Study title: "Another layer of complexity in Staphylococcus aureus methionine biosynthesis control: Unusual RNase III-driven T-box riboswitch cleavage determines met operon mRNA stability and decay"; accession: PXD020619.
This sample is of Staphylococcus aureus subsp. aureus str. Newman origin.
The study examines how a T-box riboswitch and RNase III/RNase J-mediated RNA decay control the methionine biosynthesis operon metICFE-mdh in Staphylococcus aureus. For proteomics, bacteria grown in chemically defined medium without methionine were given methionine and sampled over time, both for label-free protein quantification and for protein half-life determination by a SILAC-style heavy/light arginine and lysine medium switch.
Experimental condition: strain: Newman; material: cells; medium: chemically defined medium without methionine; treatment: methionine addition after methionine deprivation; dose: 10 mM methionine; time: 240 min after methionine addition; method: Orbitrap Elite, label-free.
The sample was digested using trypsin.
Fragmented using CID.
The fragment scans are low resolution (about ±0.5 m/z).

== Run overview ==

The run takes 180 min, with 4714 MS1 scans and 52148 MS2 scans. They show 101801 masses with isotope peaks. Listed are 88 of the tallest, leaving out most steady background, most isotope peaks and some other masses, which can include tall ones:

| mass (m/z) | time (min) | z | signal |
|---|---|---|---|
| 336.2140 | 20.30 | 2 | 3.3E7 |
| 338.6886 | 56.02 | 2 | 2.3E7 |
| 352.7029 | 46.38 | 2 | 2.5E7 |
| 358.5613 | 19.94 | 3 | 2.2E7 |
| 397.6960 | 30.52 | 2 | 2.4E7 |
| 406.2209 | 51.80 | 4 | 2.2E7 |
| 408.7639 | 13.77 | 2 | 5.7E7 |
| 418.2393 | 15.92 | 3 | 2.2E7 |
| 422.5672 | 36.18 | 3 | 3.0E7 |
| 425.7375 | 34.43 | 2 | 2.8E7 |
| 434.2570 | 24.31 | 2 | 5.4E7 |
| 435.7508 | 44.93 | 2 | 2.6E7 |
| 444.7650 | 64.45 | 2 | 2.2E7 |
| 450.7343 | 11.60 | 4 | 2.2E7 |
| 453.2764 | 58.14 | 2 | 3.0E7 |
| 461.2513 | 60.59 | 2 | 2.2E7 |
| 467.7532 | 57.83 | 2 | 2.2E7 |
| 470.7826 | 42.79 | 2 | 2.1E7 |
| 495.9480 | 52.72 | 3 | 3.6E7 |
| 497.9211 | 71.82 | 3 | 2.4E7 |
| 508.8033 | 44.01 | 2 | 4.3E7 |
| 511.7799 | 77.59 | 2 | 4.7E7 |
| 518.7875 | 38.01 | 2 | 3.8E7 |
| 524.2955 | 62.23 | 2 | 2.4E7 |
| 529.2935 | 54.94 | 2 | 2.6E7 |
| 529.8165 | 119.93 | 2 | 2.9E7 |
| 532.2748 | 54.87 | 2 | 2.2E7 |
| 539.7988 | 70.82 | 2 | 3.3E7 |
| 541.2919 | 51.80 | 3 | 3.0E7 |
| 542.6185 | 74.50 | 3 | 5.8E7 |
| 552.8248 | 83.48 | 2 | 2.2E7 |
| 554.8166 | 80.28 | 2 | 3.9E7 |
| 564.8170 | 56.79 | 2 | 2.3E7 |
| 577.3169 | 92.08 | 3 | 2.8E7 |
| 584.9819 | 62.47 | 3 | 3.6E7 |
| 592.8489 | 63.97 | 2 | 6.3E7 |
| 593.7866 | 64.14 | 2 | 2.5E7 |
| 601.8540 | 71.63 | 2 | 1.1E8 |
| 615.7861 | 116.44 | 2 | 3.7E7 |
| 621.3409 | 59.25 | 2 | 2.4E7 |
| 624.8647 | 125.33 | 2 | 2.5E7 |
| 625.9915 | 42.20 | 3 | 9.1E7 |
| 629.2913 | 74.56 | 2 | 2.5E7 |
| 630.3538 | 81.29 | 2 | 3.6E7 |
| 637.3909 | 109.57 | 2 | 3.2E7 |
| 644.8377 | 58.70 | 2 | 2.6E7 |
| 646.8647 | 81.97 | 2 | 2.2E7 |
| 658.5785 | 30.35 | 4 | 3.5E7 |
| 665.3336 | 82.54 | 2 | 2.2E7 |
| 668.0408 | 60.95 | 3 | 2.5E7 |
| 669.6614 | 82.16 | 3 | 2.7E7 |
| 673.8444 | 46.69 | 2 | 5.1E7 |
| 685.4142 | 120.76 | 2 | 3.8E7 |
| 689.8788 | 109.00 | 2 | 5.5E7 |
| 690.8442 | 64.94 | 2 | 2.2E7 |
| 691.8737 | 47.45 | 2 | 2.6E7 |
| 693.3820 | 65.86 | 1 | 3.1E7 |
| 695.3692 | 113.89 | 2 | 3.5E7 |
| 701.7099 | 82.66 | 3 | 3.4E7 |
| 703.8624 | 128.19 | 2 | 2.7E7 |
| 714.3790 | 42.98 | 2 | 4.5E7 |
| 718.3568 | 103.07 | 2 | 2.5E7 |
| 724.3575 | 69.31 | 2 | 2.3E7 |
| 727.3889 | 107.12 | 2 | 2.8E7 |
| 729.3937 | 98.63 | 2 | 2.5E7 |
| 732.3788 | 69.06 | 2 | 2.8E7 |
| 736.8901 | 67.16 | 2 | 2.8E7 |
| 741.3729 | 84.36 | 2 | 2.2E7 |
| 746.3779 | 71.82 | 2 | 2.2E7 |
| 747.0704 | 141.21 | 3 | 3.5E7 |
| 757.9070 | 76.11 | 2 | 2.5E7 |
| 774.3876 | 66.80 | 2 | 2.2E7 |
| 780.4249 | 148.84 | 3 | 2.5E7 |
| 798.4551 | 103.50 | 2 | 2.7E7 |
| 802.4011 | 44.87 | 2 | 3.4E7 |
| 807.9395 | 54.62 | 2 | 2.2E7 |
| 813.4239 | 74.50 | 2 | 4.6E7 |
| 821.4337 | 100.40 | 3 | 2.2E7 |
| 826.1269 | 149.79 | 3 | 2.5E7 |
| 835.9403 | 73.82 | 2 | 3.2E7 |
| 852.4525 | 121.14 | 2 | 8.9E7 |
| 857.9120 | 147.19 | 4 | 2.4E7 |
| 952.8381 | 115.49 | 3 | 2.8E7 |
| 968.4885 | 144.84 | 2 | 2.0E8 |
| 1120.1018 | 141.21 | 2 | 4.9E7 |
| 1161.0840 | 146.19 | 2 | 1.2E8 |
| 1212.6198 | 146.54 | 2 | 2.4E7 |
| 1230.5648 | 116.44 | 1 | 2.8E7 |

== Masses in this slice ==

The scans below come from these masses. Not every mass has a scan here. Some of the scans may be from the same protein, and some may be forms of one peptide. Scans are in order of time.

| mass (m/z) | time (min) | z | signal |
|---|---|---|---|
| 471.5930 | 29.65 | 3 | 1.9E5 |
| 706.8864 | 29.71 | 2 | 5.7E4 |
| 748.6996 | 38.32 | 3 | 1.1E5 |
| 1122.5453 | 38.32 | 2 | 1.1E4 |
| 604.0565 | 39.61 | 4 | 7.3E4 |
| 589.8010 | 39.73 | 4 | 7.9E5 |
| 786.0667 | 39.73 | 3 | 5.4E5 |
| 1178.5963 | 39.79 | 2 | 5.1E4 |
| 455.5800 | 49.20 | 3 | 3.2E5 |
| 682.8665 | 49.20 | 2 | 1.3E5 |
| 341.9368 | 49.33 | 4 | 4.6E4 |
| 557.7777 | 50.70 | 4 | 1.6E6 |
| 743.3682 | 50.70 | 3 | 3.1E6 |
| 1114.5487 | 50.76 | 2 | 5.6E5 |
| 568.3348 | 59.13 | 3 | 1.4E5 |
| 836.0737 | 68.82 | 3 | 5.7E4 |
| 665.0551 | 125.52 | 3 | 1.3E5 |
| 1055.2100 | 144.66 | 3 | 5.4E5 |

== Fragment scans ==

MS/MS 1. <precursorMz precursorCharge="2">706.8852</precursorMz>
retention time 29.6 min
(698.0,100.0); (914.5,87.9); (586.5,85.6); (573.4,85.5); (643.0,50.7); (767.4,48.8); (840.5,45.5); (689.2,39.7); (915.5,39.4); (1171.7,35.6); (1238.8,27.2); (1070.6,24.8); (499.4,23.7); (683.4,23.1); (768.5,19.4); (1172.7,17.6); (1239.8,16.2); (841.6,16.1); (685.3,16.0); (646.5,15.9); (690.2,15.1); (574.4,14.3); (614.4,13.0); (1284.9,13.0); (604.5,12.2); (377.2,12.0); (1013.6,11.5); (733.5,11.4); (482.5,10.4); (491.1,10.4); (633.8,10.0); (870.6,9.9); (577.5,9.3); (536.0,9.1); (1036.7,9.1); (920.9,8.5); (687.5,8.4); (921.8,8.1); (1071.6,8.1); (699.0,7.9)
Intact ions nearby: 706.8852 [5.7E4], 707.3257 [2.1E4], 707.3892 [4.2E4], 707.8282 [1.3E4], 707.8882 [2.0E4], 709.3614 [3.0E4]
Rank 1: KLTGVFGHPVSDR
Reliability: 0.99
From: Catalase (katA, Q99UE2) (or a close relative)
Annotation: 377.2 -> y3, 482.5 -> b5-NH3, 499.4 -> b5, 536.0 -> y10^2+, 573.4 -> y5, 574.4 -> y5 iso1, 577.5 -> y11-H2O^2+, 586.5 -> y11^2+, 643.0 -> y12^2+, 646.5 -> b6, 698.0 -> precursor-H2O^2+, 767.4 -> y7, 768.5 -> y7 iso1, 840.5 -> b8, 841.6 -> b8 iso1, 914.5 -> y8, 915.5 -> y8 iso1, 1013.6 -> y9, 1036.7 -> b10, 1070.6 -> y10, 1071.6 -> y10 iso1, 1171.7 -> y11, 1172.7 -> y11 iso1, 1238.8 -> b12, 1239.8 -> b12 iso1, 1284.9 -> y12

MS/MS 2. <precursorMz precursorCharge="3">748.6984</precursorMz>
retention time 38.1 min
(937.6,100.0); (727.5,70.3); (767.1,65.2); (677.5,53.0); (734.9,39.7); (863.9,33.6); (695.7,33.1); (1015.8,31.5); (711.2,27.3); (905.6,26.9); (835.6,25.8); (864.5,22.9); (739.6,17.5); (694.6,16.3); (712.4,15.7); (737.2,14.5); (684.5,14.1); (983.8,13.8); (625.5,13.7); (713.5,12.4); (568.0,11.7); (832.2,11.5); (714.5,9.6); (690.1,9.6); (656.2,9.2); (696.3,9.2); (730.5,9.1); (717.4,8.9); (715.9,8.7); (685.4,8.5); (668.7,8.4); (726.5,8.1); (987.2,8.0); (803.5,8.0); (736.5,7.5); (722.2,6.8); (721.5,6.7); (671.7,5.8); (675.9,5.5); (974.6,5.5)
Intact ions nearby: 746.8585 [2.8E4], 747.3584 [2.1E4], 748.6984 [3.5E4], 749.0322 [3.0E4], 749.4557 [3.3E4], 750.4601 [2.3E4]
Rank 1: LTGVFGHPVSDRENSM[+15.9949]TAGPR
Reliability: 0.98
From: Catalase (katA, Q99UE2) (or a close relative)
Annotation: 568.0 -> y10^2+, 668.7 -> y12^2+, 677.5 -> y19^3+, 711.2 -> y20^3+, 717.4 -> y7-H2O, 767.1 -> y14^2+, 835.6 -> y15^2+, 863.9 -> y16^2+, 937.6 -> y17^2+, 987.2 -> y18^2+ or b19^2+, 1015.8 -> y19^2+

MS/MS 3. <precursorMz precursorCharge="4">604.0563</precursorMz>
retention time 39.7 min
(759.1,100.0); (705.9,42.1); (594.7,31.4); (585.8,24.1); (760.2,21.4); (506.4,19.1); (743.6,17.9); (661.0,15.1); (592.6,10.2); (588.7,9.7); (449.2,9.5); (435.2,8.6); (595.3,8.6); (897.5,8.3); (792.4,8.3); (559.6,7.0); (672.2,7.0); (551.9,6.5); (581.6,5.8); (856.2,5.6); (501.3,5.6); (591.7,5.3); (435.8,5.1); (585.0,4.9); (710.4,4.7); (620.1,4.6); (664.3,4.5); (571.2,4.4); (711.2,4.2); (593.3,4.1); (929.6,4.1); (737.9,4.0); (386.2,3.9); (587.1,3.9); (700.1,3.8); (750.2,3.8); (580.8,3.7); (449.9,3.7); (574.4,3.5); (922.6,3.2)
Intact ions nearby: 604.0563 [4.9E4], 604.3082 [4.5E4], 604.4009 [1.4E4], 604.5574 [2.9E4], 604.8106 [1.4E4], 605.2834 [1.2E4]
Rank 1: [+57.0215]-KLTGVFGHPVSDRENSMTAGPR
Reliability: 0.45
Competing matches: K[+57.0215]LTGVFGHPVSDRENSMTAGPR 0.15
From: Catalase (katA, Q99UE2) (or a close relative), if the peptide is right
Annotation (top candidate): 449.2 -> b8^2+, 501.3 -> y5, 506.4 -> y14^3+, 594.7 -> b16^3+, 661.0 -> y12^2+, 705.9 -> y20^3+, 710.4 -> y13^2+, 743.6 -> y21^3+, 759.1 -> y14^2+, 897.5 -> b8, 929.6 -> y17^2+

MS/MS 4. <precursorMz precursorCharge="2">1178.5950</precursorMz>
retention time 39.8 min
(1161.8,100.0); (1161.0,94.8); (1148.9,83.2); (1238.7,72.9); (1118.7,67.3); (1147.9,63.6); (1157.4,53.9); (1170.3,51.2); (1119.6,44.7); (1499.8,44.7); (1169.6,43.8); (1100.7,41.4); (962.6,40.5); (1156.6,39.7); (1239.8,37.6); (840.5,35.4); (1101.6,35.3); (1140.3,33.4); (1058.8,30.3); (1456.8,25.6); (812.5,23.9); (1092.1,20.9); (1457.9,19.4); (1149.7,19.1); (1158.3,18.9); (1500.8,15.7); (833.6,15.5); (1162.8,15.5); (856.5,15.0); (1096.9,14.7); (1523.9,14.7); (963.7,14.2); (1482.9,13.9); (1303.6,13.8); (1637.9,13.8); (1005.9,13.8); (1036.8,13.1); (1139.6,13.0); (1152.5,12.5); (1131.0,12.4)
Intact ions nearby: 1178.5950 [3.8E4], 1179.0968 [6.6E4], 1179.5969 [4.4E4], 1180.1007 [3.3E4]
Relative to scan 1, the neutral mass is about 943.42 Da heavier. Recurring here: scan 1's b8, b10 and b12.
Rank 1: KLTGVFGHPVSDRENSMTAGPR
Reliability: 0.90
From: Catalase (katA, Q99UE2) (or a close relative)
Annotation: 812.5 -> a8, 833.6 -> y8, 840.5 -> b8, 962.6 -> y9, 963.7 -> y9 iso1, 1036.8 -> b10, 1118.7 -> y10, 1119.6 -> y10 iso1, 1169.6 -> precursor-H2O^2+, 1238.7 -> b12, 1239.8 -> b12 iso1, 1303.6 -> y12-NH3, 1523.9 -> b14, 1637.9 -> b15

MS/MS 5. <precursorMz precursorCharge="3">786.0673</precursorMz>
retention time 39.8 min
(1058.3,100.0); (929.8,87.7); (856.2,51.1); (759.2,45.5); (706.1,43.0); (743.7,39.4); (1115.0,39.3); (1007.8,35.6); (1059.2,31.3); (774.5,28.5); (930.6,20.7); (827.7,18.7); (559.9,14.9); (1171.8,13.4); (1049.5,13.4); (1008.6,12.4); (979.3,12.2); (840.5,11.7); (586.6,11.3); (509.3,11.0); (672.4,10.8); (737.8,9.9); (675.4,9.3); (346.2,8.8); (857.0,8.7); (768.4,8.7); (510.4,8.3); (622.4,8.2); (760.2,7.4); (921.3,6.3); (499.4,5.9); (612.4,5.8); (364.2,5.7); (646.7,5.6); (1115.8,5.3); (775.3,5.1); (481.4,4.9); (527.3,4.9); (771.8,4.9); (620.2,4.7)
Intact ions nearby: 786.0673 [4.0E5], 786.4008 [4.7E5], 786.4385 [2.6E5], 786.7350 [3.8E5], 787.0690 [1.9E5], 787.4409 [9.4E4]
Against scan 1, this peptide measures about 943.42 Da heavier. Recurring here: that scan's b5 and b8. Moved by the same mass, divided by the ion's charge: scan 1's y10^2+ to 1007.8 (y19^2+ here), y11^2+ to 1058.3 (y20^2+ here), y12^2+ to 1115.0 (y21^2+ here).
Rank 1: KLTGVFGHPVSDRENSMTAGPR
Reliability: 0.90
From: Catalase (katA, Q99UE2) (or a close relative)
Annotation: 481.4 -> b5-H2O, 499.4 -> b5, 559.9 -> y10^2+, 672.4 -> y19^3+, 675.4 -> a7, 706.1 -> y20^3+, 743.7 -> y21^3+, 759.2 -> y14^2+, 827.7 -> y15^2+, 840.5 -> b8, 856.2 -> y16^2+, 929.8 -> y17^2+, 979.3 -> y18^2+ or b18^2+, 1007.8 -> y19^2+, 1008.6 -> a10, 1058.3 -> y20^2+, 1115.0 -> y21^2+

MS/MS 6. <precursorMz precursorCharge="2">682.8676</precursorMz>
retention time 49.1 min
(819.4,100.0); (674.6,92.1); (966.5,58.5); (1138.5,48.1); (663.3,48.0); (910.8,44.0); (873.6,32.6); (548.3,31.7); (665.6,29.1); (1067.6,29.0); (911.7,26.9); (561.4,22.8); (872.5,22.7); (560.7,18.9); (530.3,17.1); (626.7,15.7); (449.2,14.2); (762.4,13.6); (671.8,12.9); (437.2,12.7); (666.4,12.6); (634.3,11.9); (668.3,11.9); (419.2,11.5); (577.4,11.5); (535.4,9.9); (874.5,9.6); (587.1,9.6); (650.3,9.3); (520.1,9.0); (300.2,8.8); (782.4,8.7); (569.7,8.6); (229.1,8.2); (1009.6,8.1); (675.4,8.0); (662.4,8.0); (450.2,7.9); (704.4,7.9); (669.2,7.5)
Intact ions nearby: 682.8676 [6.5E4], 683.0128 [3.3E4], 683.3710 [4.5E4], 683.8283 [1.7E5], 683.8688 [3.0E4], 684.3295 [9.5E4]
Rank 1: LMTFPNIVHHR
Reliability: 0.99
From: DNA-3-methyladenine glycosidase (NWMN_1559, A0A0H3K8Z2)
Annotation: 437.2 -> y7^2+, 449.2 -> y3, 530.3 -> y4-H2O, 548.3 -> y4, 626.7 -> y10^2+, 704.4 -> b6, 872.5 -> y7

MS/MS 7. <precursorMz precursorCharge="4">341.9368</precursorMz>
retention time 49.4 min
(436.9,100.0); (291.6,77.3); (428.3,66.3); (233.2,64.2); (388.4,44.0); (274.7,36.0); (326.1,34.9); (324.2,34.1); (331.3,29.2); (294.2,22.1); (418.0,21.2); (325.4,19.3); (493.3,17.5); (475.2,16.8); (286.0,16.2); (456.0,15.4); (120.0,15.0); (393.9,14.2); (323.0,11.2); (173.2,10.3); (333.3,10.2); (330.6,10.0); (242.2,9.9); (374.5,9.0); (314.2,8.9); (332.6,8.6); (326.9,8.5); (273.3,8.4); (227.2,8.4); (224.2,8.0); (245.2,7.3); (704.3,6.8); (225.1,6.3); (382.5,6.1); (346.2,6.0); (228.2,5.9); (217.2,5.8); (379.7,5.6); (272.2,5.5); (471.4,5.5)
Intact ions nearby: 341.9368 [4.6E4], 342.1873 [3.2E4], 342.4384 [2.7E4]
Rank 1: LMTFPNIVHHR
Reliability: 0.99
From: DNA-3-methyladenine glycosidase (NWMN_1559, A0A0H3K8Z2)
Annotation: 120.0 -> immonium F, 217.2 -> a2, 227.2 -> b2-H2O, 245.2 -> b2, 274.7 -> y4^2+, 291.6 -> y7^3+, 294.2 -> y2-H2O, 331.3 -> y5^2+, 346.2 -> b3, 374.5 -> y9^3+, 388.4 -> y6^2+, 418.0 -> y10^3+, 436.9 -> y7^2+, 475.2 -> b4-H2O, 493.3 -> b4, 704.3 -> b6

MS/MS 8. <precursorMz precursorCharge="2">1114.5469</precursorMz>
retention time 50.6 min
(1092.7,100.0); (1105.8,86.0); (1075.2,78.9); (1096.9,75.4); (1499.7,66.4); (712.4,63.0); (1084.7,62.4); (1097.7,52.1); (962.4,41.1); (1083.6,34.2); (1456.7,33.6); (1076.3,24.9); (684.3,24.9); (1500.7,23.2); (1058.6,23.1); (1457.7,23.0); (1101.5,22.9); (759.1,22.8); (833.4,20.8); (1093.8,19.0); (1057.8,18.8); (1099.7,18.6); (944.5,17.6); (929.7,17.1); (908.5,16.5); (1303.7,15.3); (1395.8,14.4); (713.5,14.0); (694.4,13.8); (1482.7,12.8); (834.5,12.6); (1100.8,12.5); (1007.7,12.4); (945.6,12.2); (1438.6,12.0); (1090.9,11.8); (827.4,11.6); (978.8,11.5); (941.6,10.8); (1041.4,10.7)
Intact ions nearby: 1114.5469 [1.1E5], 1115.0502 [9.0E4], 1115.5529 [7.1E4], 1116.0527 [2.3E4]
Against scan 2, the neutral mass is about 15.99 Da lighter. Shifted by that mass, divided by the ion's charge: scan 2's y14^2+ to 759.1, y15^2+ to 827.4, y17^2+ to 929.7, y19^2+ to 1007.7.
Rank 1: LTGVFGHPVSDRENSMTAGPR
Reliability: 0.90
From: Catalase (katA, Q99UE2) (or a close relative)
Annotation: 684.3 -> a7, 694.4 -> b7-H2O, 712.4 -> b7, 713.5 -> b7 iso1, 759.1 -> y14^2+, 827.4 -> y15^2+, 833.4 -> y8, 834.5 -> y8 iso1, 908.5 -> b9, 929.7 -> y17^2+, 944.5 -> y9-H2O, 945.6 -> y9-H2O iso1, 962.4 -> y9, 1007.7 -> y19^2+, 1101.5 -> y10-NH3, 1105.8 -> precursor-H2O^2+, 1303.7 -> y12-NH3, 1395.8 -> b13

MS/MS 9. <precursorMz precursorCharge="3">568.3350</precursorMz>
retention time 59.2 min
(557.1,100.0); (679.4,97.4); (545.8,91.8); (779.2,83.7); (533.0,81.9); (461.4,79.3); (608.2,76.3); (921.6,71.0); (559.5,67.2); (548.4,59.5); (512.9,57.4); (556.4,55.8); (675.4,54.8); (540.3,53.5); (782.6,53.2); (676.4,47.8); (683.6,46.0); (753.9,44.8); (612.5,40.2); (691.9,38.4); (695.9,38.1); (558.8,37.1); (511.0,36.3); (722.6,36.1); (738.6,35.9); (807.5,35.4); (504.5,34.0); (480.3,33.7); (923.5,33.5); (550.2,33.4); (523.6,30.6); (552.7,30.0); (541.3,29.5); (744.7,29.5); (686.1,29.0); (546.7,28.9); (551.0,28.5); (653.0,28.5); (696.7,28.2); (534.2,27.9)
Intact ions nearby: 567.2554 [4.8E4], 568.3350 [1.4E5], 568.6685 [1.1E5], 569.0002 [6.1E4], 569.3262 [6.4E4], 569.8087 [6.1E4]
Rank 1: KKLEAIVNQAQGYLK
Reliability: 0.99
From: DNA-3-methyladenine glycosidase (NWMN_1559, A0A0H3K8Z2)
Annotation: 461.4 -> y8^2+, 480.3 -> y4, 511.0 -> y9^2+, 512.9 -> b9^2+, 548.4 -> b10^2+, 608.2 -> y5, 612.5 -> b11^2+, 679.4 -> y6, 683.6 -> b6, 722.6 -> b13^2+, 779.2 -> b14^2+, 782.6 -> b7, 807.5 -> y7, 921.6 -> y8

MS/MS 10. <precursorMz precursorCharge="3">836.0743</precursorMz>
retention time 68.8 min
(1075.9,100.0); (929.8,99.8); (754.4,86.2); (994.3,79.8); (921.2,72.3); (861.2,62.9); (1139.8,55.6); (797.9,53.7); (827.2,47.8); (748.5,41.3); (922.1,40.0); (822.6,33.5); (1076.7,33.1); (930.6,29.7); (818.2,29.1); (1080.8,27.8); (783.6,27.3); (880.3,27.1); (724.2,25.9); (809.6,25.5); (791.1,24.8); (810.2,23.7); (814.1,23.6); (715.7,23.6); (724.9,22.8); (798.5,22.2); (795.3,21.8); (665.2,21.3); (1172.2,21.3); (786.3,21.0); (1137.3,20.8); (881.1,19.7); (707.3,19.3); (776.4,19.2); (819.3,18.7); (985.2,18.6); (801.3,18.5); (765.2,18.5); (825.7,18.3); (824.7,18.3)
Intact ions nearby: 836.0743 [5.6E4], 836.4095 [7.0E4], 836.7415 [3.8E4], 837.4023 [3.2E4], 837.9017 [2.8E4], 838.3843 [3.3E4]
Rank 1: DLQYEHASDRITVDDTATQLSK
Reliability: 0.99
From: DNA-3-methyladenine glycosidase (NWMN_1559, A0A0H3K8Z2)
Annotation: 665.2 -> b11^2+, 715.7 -> b12^2+ or y13-H2O^2+, 724.2 -> y13^2+, 748.5 -> y7, 765.2 -> b13^2+, 786.3 -> b6, 797.9 -> y21^3+, 822.6 -> b14^2+, 825.7 -> y15^2+, 861.2 -> y16^2+, 880.3 -> b15^2+, 929.8 -> y17^2+, 994.3 -> y18^2+, 1075.9 -> y19^2+, 1080.8 -> b19^2+, 1137.3 -> b20^2+, 1139.8 -> y20^2+

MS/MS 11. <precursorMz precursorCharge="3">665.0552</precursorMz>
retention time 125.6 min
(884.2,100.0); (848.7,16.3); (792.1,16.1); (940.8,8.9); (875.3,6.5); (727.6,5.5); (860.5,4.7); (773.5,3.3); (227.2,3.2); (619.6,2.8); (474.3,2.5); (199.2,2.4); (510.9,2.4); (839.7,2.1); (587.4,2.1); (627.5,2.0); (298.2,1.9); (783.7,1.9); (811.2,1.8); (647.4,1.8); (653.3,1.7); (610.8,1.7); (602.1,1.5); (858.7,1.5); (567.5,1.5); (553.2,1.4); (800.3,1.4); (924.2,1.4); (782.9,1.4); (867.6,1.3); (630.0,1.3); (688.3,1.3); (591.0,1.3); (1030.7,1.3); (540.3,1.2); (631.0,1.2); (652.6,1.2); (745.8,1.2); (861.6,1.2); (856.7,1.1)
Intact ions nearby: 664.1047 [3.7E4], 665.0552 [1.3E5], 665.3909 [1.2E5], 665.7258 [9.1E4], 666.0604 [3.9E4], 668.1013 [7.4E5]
Rank 1: LLALESQHAGLSWLTILK
Reliability: 0.99
From: DNA-3-methyladenine glycosidase (NWMN_1559, A0A0H3K8Z2)
Annotation: 199.2 -> a2, 227.2 -> b2, 474.3 -> y4, 510.9 -> b10^2+, 587.4 -> y5, 727.6 -> y13^2+, 773.5 -> y6, 792.1 -> y14^2+, 839.7 -> y15-H2O^2+, 848.7 -> y15^2+, 860.5 -> y7, 861.6 -> y7 iso1, 884.2 -> y16^2+, 940.8 -> y17^2+

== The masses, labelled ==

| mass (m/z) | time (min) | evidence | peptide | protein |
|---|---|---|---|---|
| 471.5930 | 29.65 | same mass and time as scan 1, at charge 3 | KLTGVFGHPVSDR | katA (or a close relative) |
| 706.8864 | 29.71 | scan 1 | KLTGVFGHPVSDR | katA (or a close relative) |
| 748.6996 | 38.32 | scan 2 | LTGVFGHPVSDRENSM[+15.9949]TAGPR | katA (or a close relative) |
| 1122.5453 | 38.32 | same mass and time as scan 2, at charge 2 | LTGVFGHPVSDRENSM[+15.9949]TAGPR | katA (or a close relative) |
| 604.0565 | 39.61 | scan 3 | [+57.0215]-KLTGVFGHPVSDRENSMTAGPR (only a guess) | katA (or a close relative), if the peptide is right |
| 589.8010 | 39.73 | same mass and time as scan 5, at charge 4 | KLTGVFGHPVSDRENSMTAGPR | katA (or a close relative) |
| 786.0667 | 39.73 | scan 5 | KLTGVFGHPVSDRENSMTAGPR | katA (or a close relative) |
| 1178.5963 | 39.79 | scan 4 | KLTGVFGHPVSDRENSMTAGPR | katA (or a close relative) |
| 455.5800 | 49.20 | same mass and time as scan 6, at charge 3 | LMTFPNIVHHR | DNA-3-methyladenine glycosidase (A0A0H3K8Z2) |
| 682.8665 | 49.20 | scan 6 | LMTFPNIVHHR | DNA-3-methyladenine glycosidase (A0A0H3K8Z2) |
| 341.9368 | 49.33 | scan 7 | LMTFPNIVHHR | DNA-3-methyladenine glycosidase (A0A0H3K8Z2) |
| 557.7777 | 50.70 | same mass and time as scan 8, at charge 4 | LTGVFGHPVSDRENSMTAGPR | katA (or a close relative) |
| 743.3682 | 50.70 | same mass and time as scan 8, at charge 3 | LTGVFGHPVSDRENSMTAGPR | katA (or a close relative) |
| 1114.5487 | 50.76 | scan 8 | LTGVFGHPVSDRENSMTAGPR | katA (or a close relative) |
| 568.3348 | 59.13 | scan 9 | KKLEAIVNQAQGYLK | DNA-3-methyladenine glycosidase (A0A0H3K8Z2) |
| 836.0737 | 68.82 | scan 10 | DLQYEHASDRITVDDTATQLSK | DNA-3-methyladenine glycosidase (A0A0H3K8Z2) |
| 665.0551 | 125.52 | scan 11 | LLALESQHAGLSWLTILK | DNA-3-methyladenine glycosidase (A0A0H3K8Z2) |
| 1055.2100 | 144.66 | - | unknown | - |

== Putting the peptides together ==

- Scans 1, 2, 4, 5 and 8: 3 peptides of Catalase (katA, Q99UE2). These scans cover residues 7-28 of its 505 residues. Each could also come from a close relative. Scan 3 may belong here too.
- Scans 6, 7, 9, 10 and 11: 4 peptides of DNA-3-methyladenine glycosidase (NWMN_1559, A0A0H3K8Z2). These scans cover residues 34-51, 79-104 and 126-147 of its 186 residues.